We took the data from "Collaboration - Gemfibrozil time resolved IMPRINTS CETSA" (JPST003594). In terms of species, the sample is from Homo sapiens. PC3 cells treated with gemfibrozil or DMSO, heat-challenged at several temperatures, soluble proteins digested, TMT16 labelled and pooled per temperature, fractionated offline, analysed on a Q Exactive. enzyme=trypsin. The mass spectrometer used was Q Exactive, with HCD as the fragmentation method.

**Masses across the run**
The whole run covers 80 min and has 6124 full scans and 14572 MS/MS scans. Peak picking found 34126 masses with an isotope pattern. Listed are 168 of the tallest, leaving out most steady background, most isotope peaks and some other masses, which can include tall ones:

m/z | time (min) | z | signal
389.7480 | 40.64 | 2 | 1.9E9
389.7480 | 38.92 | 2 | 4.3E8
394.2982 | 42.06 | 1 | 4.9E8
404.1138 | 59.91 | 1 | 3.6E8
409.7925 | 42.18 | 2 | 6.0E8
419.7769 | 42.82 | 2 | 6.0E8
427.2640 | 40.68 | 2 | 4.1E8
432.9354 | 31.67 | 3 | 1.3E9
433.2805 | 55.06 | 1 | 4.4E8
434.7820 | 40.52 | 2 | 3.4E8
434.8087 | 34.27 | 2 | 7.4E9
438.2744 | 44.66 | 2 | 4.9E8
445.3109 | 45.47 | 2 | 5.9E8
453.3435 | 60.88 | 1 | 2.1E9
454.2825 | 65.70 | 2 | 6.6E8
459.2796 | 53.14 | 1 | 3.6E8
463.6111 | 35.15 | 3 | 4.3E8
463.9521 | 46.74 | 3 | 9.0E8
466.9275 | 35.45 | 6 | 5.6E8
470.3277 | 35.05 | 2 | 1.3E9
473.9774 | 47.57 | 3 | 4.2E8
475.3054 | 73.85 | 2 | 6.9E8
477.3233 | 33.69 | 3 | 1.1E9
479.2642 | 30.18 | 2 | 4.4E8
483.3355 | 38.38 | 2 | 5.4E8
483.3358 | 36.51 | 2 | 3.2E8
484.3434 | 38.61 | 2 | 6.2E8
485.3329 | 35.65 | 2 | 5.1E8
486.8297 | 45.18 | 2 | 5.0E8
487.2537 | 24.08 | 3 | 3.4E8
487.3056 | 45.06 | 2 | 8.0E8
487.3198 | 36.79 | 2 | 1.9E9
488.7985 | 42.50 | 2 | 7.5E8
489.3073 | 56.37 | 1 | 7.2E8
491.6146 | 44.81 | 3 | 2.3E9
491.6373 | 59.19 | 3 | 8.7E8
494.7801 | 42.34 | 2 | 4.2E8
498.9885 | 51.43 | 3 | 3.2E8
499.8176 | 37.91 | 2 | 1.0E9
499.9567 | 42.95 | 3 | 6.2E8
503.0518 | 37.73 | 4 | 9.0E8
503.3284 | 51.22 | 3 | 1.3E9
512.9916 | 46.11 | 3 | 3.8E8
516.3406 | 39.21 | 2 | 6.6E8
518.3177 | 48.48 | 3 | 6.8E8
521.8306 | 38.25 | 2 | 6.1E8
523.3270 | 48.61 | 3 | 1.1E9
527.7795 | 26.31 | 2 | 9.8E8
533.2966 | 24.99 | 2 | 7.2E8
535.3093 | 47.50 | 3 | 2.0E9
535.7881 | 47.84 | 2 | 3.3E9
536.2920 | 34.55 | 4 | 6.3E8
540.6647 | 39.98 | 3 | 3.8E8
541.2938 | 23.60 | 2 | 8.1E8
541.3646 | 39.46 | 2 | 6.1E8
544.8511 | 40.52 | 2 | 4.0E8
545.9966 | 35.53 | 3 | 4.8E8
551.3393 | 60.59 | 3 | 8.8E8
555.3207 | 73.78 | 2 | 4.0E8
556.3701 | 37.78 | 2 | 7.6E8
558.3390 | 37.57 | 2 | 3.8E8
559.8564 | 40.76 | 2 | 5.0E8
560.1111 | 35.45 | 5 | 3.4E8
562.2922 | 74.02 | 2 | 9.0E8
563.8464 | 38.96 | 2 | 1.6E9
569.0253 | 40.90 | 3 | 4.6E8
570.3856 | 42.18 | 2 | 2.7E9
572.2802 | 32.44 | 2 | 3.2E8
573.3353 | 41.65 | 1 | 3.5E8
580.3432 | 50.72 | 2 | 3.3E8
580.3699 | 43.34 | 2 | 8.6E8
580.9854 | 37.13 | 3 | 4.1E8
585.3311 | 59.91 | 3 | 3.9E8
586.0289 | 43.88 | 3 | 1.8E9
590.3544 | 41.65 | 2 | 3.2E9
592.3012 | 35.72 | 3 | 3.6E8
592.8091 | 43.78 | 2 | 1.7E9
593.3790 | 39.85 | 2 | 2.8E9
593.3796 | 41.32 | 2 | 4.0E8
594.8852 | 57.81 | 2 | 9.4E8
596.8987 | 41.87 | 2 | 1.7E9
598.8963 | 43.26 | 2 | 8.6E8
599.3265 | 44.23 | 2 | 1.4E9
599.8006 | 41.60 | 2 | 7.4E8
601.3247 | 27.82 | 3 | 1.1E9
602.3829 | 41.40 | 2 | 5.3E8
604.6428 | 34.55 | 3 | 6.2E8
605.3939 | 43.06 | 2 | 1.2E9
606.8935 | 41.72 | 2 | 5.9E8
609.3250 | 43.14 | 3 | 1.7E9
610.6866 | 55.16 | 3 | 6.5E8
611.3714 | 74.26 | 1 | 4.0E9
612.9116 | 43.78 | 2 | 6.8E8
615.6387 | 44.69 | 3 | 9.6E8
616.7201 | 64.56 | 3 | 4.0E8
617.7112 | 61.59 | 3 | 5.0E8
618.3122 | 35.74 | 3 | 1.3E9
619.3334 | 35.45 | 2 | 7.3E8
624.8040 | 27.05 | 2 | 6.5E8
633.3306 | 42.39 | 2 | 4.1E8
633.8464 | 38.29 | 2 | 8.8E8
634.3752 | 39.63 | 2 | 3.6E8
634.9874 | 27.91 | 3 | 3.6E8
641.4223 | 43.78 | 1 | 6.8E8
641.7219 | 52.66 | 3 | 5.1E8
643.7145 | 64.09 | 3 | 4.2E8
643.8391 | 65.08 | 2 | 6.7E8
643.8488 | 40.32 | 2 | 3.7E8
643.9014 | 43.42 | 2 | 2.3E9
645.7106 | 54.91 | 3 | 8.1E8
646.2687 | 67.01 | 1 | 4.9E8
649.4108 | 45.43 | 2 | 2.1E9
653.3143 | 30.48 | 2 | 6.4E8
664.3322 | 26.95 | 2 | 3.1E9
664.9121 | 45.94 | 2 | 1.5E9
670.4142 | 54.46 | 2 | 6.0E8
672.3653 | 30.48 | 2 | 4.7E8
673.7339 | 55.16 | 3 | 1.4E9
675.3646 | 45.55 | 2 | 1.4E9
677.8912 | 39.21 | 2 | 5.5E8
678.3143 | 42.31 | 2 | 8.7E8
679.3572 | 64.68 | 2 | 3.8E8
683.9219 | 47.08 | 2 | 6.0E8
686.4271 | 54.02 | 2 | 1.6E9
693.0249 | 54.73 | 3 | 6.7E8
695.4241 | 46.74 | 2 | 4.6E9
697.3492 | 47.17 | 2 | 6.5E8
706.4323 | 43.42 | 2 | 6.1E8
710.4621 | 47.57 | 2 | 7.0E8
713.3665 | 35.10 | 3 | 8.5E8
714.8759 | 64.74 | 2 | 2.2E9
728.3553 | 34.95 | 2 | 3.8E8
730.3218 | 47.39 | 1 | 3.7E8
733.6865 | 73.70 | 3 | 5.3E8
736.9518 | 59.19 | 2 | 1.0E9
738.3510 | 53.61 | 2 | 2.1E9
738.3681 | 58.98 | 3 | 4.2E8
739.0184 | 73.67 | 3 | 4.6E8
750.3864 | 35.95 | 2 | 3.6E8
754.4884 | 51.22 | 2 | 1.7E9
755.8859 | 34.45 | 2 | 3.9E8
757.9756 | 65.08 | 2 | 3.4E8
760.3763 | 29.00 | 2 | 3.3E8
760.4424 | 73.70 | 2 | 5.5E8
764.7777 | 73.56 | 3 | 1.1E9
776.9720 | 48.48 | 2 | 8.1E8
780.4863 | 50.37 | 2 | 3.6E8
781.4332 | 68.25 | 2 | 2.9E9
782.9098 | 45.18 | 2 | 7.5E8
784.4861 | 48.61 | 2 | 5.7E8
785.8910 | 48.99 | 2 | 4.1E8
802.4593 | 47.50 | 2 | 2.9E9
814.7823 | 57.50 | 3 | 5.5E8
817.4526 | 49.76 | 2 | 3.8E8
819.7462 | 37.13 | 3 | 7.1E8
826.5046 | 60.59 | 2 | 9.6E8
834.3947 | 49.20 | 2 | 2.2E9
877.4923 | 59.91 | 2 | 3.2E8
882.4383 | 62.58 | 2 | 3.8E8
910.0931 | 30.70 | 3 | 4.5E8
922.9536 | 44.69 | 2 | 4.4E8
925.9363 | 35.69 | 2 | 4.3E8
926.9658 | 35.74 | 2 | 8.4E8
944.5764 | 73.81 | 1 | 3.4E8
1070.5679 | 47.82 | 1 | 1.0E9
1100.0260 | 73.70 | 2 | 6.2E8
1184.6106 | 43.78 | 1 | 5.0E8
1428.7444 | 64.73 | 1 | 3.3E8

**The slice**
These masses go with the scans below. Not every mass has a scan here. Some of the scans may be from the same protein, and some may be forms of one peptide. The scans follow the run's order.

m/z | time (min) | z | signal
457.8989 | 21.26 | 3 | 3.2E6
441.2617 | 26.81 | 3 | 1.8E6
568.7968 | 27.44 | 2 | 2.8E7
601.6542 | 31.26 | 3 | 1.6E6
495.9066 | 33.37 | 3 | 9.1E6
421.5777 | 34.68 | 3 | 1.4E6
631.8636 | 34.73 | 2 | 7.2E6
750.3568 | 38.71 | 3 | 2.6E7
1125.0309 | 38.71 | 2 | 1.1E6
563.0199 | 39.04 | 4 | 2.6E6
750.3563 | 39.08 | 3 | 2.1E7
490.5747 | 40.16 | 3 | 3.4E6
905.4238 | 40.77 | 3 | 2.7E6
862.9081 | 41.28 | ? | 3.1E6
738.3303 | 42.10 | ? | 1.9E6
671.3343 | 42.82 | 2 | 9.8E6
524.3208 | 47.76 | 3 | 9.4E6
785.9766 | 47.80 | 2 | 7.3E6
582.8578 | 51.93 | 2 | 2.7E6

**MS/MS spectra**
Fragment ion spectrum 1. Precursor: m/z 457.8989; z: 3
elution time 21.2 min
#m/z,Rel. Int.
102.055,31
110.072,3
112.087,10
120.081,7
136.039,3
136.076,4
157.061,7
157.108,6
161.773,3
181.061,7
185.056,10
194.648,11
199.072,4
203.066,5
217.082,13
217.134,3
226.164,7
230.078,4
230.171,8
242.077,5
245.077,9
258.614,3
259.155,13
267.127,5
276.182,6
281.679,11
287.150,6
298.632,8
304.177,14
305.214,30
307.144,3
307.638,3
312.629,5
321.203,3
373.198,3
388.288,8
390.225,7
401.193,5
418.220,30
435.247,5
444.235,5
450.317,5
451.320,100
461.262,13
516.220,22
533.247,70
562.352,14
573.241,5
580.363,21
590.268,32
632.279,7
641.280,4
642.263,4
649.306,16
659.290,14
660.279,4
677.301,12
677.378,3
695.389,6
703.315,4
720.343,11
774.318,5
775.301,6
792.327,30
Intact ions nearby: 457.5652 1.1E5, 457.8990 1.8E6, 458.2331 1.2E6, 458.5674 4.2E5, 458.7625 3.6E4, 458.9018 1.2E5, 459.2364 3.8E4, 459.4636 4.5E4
Peptide matches:
1) RFNDGSDEK(+304.21) | confident
Protein: ATP synthase F(1) complex subunit alpha, mitochondrial (ATP5F1A, P25705)
Assigned peaks: 451.320 = y1 | 226.164 = y1++ | 580.363 = y2 | 695.389 = y3 | 304.177 = b2 | 418.220 = b3 | 533.247 = b4 | 267.127 = b4++ | 590.268 = b5 | 677.301 = b6 | 792.327 = b7 | 562.352 = y2-H2O | 281.679 = y2-H2O++ | 677.378 = y3-H2O | 287.150 = b2-NH3 | 401.193 = b3-NH3 | 516.220 = b4-NH3 | 258.614 = b4-NH3++ | 573.241 = b5-NH3 | 659.290 = b6-H2O | 660.279 = b6-NH3 | 774.318 = b7-H2O | 775.301 = b7-NH3 | 276.182 = a2 | 390.225 = a3 | 649.306 = a6 | 185.056 = SD-H2O internal | 203.066 = SD internal | 217.082 = DE-CO internal | 230.078 = ND internal | 245.077 = DE internal | 102.055 = imm. E | 112.087 = imm. R-NH3 | 120.081 = imm. F | 305.214 = tag ion

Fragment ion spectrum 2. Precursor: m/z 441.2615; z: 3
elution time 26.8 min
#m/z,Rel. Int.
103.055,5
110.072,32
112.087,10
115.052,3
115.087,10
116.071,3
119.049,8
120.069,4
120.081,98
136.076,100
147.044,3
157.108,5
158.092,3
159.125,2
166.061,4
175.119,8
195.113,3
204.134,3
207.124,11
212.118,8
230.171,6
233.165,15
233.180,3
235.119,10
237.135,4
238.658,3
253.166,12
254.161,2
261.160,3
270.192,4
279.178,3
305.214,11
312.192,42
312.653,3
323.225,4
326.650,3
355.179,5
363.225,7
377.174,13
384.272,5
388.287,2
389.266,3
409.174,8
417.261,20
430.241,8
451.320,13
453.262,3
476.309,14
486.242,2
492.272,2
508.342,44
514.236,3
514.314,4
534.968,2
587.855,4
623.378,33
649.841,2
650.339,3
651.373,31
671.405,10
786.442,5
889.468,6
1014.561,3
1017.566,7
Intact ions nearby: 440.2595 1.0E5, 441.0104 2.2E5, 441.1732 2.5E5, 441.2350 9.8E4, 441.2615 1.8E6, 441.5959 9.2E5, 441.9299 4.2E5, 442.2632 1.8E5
Peptide matches:
1) FLRPHYGK(+304.21) | confident
Protein: 26S proteasome non-ATPase regulatory subunit 2 (PSMD2, Q13200)
Assigned peaks: 451.320 = y1 | 508.342 = y2 | 671.405 = y3 | 453.262 = y5++ | 587.855 = y7++ | 261.160 = b2 | 417.261 = b3 | 514.314 = b4 | 651.373 = b5 | 233.165 = a2 | 389.266 = a3 | 623.378 = a5 | 207.124 = PH-CO internal | 235.119 = PH internal | 254.161 = RP internal | 270.192 = LR internal | 110.072 = imm. H | 112.087 = imm. R-NH3 | 120.081 = imm. F | 136.076 = imm. Y | 305.214 = tag ion

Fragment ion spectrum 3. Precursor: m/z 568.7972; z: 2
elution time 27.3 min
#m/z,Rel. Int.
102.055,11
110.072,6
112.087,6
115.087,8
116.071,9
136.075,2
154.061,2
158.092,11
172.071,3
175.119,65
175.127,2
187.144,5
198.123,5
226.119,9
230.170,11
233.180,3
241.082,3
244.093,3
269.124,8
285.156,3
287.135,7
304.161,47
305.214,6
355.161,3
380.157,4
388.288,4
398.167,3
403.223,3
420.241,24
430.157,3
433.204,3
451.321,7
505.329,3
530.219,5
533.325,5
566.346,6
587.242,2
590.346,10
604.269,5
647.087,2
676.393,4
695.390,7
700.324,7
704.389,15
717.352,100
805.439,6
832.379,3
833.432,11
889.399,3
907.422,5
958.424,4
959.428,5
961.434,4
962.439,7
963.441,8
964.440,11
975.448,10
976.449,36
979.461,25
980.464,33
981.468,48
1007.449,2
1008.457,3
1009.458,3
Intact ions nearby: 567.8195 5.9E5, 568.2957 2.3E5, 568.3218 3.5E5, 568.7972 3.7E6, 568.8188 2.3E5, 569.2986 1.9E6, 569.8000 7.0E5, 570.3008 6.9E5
Peptide matches:
1) (+304.21)-DLGNEER | confident
Protein: Small acidic protein (SMAP, O00193)
Assigned peaks: 175.119 = y1 | 304.161 = y2 | 433.204 = y3 | 604.269 = y5 | 717.352 = y6 | 420.241 = b1 | 533.325 = b2 | 590.346 = b3 | 704.389 = b4 | 833.432 = b5 | 158.092 = y1-NH3 | 287.135 = y2-NH3 | 530.219 = y4-NH3 | 587.242 = y5-NH3 | 700.324 = y6-NH3 | 505.329 = a2 | 676.393 = a4 | 805.439 = a5 | 172.071 = GN internal | 244.093 = NE internal | 285.156 = LGN internal | 430.157 = GNEE internal | 102.055 = imm. E | 112.087 = imm. R-NH3 | 305.214 = tag ion

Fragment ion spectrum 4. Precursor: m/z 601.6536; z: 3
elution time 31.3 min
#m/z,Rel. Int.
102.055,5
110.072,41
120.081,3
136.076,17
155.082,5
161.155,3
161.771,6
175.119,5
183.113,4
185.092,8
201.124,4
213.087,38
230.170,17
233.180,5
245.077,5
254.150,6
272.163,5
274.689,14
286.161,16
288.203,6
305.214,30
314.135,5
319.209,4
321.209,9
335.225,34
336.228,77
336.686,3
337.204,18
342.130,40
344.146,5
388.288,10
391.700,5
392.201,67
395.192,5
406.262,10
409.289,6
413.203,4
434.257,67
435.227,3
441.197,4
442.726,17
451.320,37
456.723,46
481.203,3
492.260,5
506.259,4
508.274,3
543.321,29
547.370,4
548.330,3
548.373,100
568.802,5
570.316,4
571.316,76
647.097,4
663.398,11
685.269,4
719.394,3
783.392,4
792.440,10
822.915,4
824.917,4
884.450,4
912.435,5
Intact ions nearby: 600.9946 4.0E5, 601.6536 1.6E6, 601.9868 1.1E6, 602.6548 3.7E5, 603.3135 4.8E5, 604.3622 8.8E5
Peptide matches:
1) (+304.21)-EHPDEVEDPK(+304.21) | confident
Protein: Small acidic protein (SMAP, O00193)
Assigned peaks: 451.320 = y1 | 548.373 = y2 | 274.689 = y2++ | 663.398 = y3 | 792.440 = y4 | 434.257 = b1 | 571.316 = b2 | 286.161 = b2++ | 783.392 = b4 | 392.201 = b4++ | 912.435 = b5 | 456.723 = b5++ | 506.259 = b6++ | 406.262 = a1 | 543.321 = a2 | 185.092 = PD-CO internal | 213.087 = PD internal | 245.077 = DE internal | 342.130 = PDE internal | 344.146 = DEV internal | 441.197 = PDEV internal | 685.269 = PDEVED internal | 102.055 = imm. E | 110.072 = imm. H | 305.214 = tag ion

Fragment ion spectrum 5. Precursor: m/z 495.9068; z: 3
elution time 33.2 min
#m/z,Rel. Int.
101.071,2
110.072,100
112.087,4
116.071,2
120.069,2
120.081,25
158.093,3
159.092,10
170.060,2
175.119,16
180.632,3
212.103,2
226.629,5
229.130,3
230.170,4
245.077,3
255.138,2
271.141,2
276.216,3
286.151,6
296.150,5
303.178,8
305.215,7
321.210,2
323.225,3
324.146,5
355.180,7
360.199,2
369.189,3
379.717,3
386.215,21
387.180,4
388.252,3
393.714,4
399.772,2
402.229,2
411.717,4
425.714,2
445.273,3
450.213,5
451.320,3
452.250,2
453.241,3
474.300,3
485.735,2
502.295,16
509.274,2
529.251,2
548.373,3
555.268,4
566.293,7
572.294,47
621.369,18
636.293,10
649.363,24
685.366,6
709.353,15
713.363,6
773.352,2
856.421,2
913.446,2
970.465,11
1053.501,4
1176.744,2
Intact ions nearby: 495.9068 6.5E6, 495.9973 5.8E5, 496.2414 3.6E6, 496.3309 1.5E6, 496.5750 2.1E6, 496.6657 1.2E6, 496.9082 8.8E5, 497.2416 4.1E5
Peptide matches:
1) (+304.21)-M(+15.99)GGFHWM(+15.99)QR | confident
Protein: Transcription elongation factor A protein-like 3 (TCEAL3, Q969E4) (or a close relative)
Assigned peaks: 175.119 = y1 | 303.178 = y2 | 450.213 = y3 | 636.293 = y4 | 773.352 = y5 | 387.180 = y5++ | 452.250 = b1 | 509.274 = b2 | 566.293 = b3 | 713.363 = b4 | 425.714 = b5++ | 158.093 = y1-NH3 | 286.151 = y2-NH3 | 386.215 = y3-CH4SO | 572.294 = y4-CH4SO | 709.353 = y5-CH4SO | 355.180 = y5-CH4SO++ | 856.421 = y6-CH4SO | 913.446 = y7-CH4SO | 970.465 = y8-CH4SO | 445.273 = b2-CH4SO | 502.295 = b3-CH4SO | 649.363 = b4-CH4SO | 685.366 = a4 | 296.150 = HW-CO internal | 324.146 = HW internal | 101.071 = imm. Q | 110.072 = imm. H | 112.087 = imm. R-NH3 | 120.081 = imm. F | 159.092 = imm. W | 305.215 = tag ion

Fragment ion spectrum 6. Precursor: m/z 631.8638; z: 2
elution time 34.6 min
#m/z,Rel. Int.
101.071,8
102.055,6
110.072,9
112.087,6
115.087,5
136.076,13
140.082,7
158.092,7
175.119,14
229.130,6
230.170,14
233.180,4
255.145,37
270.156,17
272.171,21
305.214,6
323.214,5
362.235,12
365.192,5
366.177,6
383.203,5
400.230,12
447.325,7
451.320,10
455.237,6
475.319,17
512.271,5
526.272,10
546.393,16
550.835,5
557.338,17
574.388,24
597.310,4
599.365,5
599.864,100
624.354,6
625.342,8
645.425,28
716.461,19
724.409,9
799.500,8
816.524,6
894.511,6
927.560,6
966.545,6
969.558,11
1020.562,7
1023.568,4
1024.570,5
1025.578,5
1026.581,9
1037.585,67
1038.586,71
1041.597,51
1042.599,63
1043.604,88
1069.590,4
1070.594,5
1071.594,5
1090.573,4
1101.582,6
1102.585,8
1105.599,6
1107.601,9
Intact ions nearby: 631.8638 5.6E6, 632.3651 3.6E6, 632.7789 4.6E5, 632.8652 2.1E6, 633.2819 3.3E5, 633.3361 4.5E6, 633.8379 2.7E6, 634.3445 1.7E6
Peptide matches:
1) (+304.21)-GLVAAM(+15.99)QPR | confident
Protein: 26S proteasome non-ATPase regulatory subunit 2 (PSMD2, Q13200)
Assigned peaks: 175.119 = y1 | 272.171 = y2 | 400.230 = y3 | 362.235 = b1 | 475.319 = b2 | 574.388 = b3 | 645.425 = b4 | 716.461 = b5 | 158.092 = y1-NH3 | 255.145 = y2-NH3 | 383.203 = y3-NH3 | 625.342 = y6-CH4SO | 724.409 = y7-CH4SO | 799.500 = b6-CH4SO | 927.560 = b7-CH4SO | 1070.594 = b8-H2O | 447.325 = a2 | 546.393 = a3 | 599.864 = prec-CH4SO++ | 101.071 = imm. Q | 112.087 = imm. R-NH3 | 305.214 = tag ion | 1071.594 = b8-H2O isotope

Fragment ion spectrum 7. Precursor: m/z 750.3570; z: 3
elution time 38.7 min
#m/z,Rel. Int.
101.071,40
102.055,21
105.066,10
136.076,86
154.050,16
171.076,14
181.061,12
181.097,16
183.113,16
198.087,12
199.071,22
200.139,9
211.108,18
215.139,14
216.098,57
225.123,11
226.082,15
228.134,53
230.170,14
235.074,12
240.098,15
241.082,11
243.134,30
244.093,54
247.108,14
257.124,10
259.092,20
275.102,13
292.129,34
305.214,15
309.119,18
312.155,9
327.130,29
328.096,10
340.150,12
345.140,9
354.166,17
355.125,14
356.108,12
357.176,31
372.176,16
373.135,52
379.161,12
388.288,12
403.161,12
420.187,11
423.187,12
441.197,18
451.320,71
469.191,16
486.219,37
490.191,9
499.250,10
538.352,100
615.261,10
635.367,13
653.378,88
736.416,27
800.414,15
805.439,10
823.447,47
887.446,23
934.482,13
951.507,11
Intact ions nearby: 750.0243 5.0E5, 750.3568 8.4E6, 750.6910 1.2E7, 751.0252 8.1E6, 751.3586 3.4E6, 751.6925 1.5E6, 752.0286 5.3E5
Peptide matches:
1) INEELESQYQQSM(+15.99)DSK(+304.21) | confident
Protein: Small acidic protein (SMAP, O00193)
Assigned peaks: 451.320 = y1 | 538.352 = y2 | 653.378 = y3 | 800.414 = y4 | 887.446 = y5 | 228.134 = b2 | 357.176 = b3 | 486.219 = b4 | 635.367 = y3-H2O | 736.416 = y4-CH4SO | 823.447 = y5-CH4SO | 951.507 = y6-CH4SO | 499.250 = y6-H2O++ | 211.108 = b2-NH3 | 340.150 = b3-NH3 | 469.191 = b4-NH3 | 200.139 = a2 | 327.130 = ESQ-H2O internal | 345.140 = ESQ internal | 354.166 = EEL-H2O internal | 355.125 = NEE-H2O internal | 372.176 = EEL internal | 373.135 = NEE internal | 379.161 = SQY internal | 420.187 = QYQ internal | 101.071 = imm. Q | 102.055 = imm. E | 136.076 = imm. Y | 305.214 = tag ion

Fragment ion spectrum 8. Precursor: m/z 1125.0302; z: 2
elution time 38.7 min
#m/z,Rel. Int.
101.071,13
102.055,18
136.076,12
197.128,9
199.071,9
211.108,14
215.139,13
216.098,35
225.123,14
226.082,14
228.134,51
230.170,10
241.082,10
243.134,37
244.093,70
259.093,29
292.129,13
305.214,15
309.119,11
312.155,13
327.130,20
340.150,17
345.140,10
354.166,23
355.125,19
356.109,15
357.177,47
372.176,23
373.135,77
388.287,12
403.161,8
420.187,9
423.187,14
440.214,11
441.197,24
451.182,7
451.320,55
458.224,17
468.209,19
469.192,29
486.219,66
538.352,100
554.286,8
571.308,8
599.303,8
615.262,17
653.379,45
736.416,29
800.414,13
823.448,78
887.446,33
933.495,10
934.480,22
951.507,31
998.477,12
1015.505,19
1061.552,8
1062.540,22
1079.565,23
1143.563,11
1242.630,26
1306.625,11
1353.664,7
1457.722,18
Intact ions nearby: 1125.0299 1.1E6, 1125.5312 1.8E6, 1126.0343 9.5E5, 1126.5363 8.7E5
The same neutral mass as scan 7, in a different charge state and at about the same time. The peaks in common include scan 7's b2, b3, b4, y1, y2, y3, y4 and y5.
Peptide matches:
1) INEELESQYQQSM(+15.99)DSK(+304.21) | confident
Protein: Small acidic protein (SMAP, O00193)
Assigned peaks: 451.320 = y1 | 538.352 = y2 | 653.379 = y3 | 800.414 = y4 | 887.446 = y5 | 1015.505 = y6 | 1143.563 = y7 | 1306.625 = y8 | 228.134 = b2 | 357.177 = b3 | 486.219 = b4 | 599.303 = b5 | 736.416 = y4-CH4SO | 823.448 = y5-CH4SO | 951.507 = y6-CH4SO | 998.477 = y6-NH3 | 1079.565 = y7-CH4SO | 1242.630 = y8-CH4SO | 1457.722 = y10-CH4SO | 211.108 = b2-NH3 | 340.150 = b3-NH3 | 468.209 = b4-H2O | 469.192 = b4-NH3 | 458.224 = a4 | 571.308 = a5 | 327.130 = ESQ-H2O internal | 345.140 = ESQ internal | 354.166 = EEL-H2O internal | 355.125 = NEE-H2O internal | 372.176 = EEL internal | 373.135 = NEE internal | 420.187 = QYQ internal | 101.071 = imm. Q | 102.055 = imm. E | 136.076 = imm. Y | 305.214 = tag ion

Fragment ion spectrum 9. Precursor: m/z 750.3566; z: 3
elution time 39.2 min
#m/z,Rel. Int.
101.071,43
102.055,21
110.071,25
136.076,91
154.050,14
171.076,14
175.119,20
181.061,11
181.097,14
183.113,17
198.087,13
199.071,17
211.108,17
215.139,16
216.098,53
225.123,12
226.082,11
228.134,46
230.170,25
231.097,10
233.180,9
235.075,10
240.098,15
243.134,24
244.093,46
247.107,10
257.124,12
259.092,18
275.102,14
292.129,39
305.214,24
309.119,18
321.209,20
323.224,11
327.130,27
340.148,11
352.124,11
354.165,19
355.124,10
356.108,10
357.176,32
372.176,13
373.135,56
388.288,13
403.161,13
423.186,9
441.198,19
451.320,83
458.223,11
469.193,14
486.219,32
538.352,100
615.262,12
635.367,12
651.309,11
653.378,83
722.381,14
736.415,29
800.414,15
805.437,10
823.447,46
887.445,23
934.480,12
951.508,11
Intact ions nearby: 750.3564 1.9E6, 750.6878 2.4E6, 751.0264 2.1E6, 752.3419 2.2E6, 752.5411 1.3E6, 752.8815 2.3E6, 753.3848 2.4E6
The same precursor as scan 7. Shared peaks include scan 7's b2, b3, b4, y1, y2, y3, y4 and y5.
Peptide matches:
1) INEELESQYQQSM(+15.99)DSK(+304.21) | confident
Protein: Small acidic protein (SMAP, O00193)
Assigned peaks: 451.320 = y1 | 538.352 = y2 | 653.378 = y3 | 800.414 = y4 | 887.445 = y5 | 228.134 = b2 | 357.176 = b3 | 486.219 = b4 | 635.367 = y3-H2O | 736.415 = y4-CH4SO | 823.447 = y5-CH4SO | 951.508 = y6-CH4SO | 211.108 = b2-NH3 | 340.148 = b3-NH3 | 469.193 = b4-NH3 | 458.223 = a4 | 354.165 = EEL-H2O internal | 355.124 = NEE-H2O internal | 372.176 = EEL internal | 373.135 = NEE internal | 101.071 = imm. Q | 102.055 = imm. E | 136.076 = imm. Y | 305.214 = tag ion

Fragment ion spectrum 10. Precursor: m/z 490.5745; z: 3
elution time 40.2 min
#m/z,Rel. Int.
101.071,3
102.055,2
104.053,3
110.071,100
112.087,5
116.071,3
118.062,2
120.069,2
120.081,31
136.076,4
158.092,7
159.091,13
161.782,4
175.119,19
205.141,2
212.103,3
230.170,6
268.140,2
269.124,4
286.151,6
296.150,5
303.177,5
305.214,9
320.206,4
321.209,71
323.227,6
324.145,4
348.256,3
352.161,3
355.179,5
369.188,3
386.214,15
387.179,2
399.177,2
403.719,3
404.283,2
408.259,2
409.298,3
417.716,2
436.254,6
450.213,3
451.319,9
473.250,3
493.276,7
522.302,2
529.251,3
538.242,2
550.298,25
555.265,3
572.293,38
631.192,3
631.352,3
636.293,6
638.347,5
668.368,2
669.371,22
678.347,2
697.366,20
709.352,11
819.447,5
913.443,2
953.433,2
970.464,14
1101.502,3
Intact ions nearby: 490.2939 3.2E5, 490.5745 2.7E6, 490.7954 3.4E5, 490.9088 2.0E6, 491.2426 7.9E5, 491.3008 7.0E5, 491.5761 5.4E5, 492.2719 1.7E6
Against scan 5, this peptide measures about 16.00 Da lighter. Shared peaks include scan 5's y1, y2, y3, y4 and y5++. Moved by the same mass, divided by the ion's charge: that scan's b1 to 436.254, b2 to 493.276, b3 to 550.298, b4 to 697.366, b5++ to 417.716.
Peptide matches:
1) (+304.21)-MGGFHWM(+15.99)QR | confident
Protein: Transcription elongation factor A protein-like 3 (TCEAL3, Q969E4) (or a close relative)
Assigned peaks: 175.119 = y1 | 303.177 = y2 | 450.213 = y3 | 636.293 = y4 | 387.179 = y5++ | 436.254 = b1 | 493.276 = b2 | 550.298 = b3 | 697.366 = b4 | 417.716 = b5++ | 158.092 = y1-NH3 | 286.151 = y2-NH3 | 386.214 = y3-CH4SO | 572.293 = y4-CH4SO | 709.352 = y5-CH4SO | 355.179 = y5-CH4SO++ | 913.443 = y7-CH4SO | 970.464 = y8-CH4SO | 408.259 = a1 | 522.302 = a3 | 669.371 = a4 | 296.150 = HW-CO internal | 324.145 = HW internal | 399.177 = GGFH internal | 101.071 = imm. Q | 104.053 = imm. M | 110.071 = imm. H | 112.087 = imm. R-NH3 | 120.081 = imm. F | 159.091 = imm. W | 305.214 = tag ion

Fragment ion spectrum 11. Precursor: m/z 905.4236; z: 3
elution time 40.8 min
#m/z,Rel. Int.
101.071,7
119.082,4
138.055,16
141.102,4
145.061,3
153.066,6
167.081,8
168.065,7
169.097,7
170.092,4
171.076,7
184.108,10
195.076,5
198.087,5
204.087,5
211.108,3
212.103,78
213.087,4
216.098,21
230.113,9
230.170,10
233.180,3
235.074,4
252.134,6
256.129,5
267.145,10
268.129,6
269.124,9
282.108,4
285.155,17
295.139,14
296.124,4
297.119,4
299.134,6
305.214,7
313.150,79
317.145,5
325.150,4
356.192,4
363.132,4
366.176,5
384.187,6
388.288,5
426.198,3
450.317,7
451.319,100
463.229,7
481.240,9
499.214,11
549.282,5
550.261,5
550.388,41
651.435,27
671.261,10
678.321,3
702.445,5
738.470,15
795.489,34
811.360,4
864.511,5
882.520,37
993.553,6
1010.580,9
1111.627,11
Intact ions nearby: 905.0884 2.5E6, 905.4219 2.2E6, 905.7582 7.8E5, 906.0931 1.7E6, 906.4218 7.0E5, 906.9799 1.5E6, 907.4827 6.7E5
Peptide matches: unidentified

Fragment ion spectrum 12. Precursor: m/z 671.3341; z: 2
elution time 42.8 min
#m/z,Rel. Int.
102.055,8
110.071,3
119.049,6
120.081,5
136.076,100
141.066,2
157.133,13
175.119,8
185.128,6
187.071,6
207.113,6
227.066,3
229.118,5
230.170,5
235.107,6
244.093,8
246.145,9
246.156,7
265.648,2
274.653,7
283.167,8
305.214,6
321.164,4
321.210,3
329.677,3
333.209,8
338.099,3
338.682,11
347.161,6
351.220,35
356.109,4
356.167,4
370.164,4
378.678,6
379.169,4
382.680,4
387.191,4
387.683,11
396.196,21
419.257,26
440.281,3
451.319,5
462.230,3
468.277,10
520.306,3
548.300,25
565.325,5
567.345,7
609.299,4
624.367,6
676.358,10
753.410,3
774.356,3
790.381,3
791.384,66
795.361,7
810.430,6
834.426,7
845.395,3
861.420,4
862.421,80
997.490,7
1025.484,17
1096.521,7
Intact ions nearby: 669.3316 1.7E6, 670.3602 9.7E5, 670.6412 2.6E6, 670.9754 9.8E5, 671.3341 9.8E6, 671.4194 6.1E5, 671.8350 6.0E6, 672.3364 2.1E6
Peptide matches:
1) (+304.21)-NEQDAYAIN | confident
Protein: Acetyl-CoA acetyltransferase, mitochondrial (ACAT1, P24752)
Assigned peaks: 246.145 = y2 | 419.257 = b1 | 548.300 = b2 | 676.358 = b3 | 791.384 = b4 | 862.421 = b5 | 1025.484 = b6 | 1096.521 = b7 | 229.118 = y2-NH3 | 774.356 = b4-NH3 | 845.395 = b5-NH3 | 520.306 = a2 | 834.426 = a5 | 997.490 = a6 | 157.133 = AI-CO internal | 185.128 = AI internal | 187.071 = DA internal | 207.113 = AY-CO internal | 235.107 = AY internal | 244.093 = QD internal | 102.055 = imm. E | 136.076 = imm. Y | 305.214 = tag ion

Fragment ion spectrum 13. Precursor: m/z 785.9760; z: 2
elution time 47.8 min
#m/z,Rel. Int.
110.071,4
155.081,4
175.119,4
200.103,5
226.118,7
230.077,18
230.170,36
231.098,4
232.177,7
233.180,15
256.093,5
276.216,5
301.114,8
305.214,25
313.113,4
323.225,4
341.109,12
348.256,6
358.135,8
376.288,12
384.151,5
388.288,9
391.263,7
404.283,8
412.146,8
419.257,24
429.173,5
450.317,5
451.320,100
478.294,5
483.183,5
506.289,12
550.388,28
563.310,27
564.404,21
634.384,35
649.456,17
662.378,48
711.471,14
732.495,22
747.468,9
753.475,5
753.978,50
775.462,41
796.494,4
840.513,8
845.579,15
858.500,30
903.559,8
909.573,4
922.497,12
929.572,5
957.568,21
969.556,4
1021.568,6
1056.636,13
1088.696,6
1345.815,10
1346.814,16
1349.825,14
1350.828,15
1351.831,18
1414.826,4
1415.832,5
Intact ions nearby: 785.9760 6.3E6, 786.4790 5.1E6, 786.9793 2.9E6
Peptide matches:
1) (+304.21)-NSGVLM(+15.99)VVK(+304.21) | confident
Protein: COX assembly mitochondrial protein homolog (CMC1, Q7Z7K0)
Assigned peaks: 451.320 = y1 | 550.388 = y2 | 649.456 = y3 | 796.494 = y4 | 909.573 = y5 | 419.257 = b1 | 506.289 = b2 | 563.310 = b3 | 662.378 = b4 | 775.462 = b5 | 922.497 = b6 | 1021.568 = b7 | 732.495 = y4-CH4SO | 845.579 = y5-CH4SO | 1088.696 = y8-CH4SO | 858.500 = b6-CH4SO | 957.568 = b7-CH4SO | 1056.636 = b8-CH4SO | 391.263 = a1 | 478.294 = a2 | 634.384 = a4 | 747.468 = a5 | 753.978 = prec-CH4SO++ | 305.214 = tag ion

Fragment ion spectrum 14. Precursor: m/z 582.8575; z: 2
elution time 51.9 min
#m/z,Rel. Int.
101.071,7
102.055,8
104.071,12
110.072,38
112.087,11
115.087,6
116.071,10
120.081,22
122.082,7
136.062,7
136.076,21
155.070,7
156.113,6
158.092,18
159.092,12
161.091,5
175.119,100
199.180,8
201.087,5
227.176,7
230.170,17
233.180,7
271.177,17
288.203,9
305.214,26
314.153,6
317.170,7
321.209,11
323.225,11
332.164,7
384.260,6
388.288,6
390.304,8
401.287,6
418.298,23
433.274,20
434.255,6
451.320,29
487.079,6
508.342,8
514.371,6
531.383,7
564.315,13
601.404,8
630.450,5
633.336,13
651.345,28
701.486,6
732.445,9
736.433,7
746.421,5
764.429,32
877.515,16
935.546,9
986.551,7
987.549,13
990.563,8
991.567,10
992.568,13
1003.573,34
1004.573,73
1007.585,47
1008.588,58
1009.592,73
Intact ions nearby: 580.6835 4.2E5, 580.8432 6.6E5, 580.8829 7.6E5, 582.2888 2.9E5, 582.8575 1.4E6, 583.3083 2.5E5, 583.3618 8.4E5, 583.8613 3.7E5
Peptide matches:
1) (+304.21)-QMSLLLR | confident
Protein: ATP synthase F(1) complex subunit alpha, mitochondrial (ATP5F1A, P25705)
Assigned peaks: 175.119 = y1 | 288.203 = y2 | 401.287 = y3 | 514.371 = y4 | 601.404 = y5 | 732.445 = y6 | 433.274 = b1 | 564.315 = b2 | 651.345 = b3 | 764.429 = b4 | 877.515 = b5 | 158.092 = y1-NH3 | 271.177 = y2-NH3 | 384.260 = y3-NH3 | 633.336 = b3-H2O | 746.421 = b4-H2O | 736.433 = a4 | 314.153 = MSL-H2O internal | 332.164 = MSL internal | 101.071 = imm. Q | 112.087 = imm. R-NH3 | 305.214 = tag ion

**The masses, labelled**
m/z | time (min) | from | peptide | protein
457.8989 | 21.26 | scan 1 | RFNDGSDEK(+304.21) | ATP5F1A
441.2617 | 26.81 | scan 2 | FLRPHYGK(+304.21) | PSMD2
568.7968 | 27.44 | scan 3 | (+304.21)-DLGNEER | SMAP
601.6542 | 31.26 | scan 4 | (+304.21)-EHPDEVEDPK(+304.21) | SMAP
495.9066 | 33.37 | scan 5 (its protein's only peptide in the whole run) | (+304.21)-M(+15.99)GGFHWM(+15.99)QR | TCEAL3 (or a close relative) (rests on one peptide)
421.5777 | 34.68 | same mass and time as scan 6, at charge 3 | (+304.21)-GLVAAM(+15.99)QPR | PSMD2
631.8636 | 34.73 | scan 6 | (+304.21)-GLVAAM(+15.99)QPR | PSMD2
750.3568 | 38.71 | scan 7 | INEELESQYQQSM(+15.99)DSK(+304.21) | SMAP
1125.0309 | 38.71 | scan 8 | INEELESQYQQSM(+15.99)DSK(+304.21) | SMAP
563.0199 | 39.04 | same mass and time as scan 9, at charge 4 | INEELESQYQQSM(+15.99)DSK(+304.21) | SMAP
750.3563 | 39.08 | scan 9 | INEELESQYQQSM(+15.99)DSK(+304.21) | SMAP
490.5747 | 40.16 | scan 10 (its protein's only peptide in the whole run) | (+304.21)-MGGFHWM(+15.99)QR | TCEAL3 (or a close relative) (rests on one peptide)
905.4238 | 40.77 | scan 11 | not assigned | -
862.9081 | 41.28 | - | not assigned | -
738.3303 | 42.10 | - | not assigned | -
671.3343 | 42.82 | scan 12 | (+304.21)-NEQDAYAIN | ACAT1
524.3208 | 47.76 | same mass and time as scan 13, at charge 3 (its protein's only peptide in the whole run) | (+304.21)-NSGVLM(+15.99)VVK(+304.21) | CMC1 (rests on one peptide)
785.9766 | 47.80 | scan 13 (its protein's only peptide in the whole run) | (+304.21)-NSGVLM(+15.99)VVK(+304.21) | CMC1 (rests on one peptide)
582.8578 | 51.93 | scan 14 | (+304.21)-QMSLLLR | ATP5F1A

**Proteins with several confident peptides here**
- Scans 1 and 14: 2 peptides of ATP synthase F(1) complex subunit alpha, mitochondrial (ATP5F1A, P25705). These scans cover residues 231-239 and 323-329 of its 553 residues.
- Scans 2 and 6: 2 peptides of 26S proteasome non-ATPase regulatory subunit 2 (PSMD2, Q13200). These scans cover residues 98-105 and 820-828 of its 908 residues.
- Scans 3, 4, 7, 8 and 9: 3 peptides of Small acidic protein (SMAP, O00193). These scans cover residues 31-37, 76-91 and 155-164 of its 183 residues.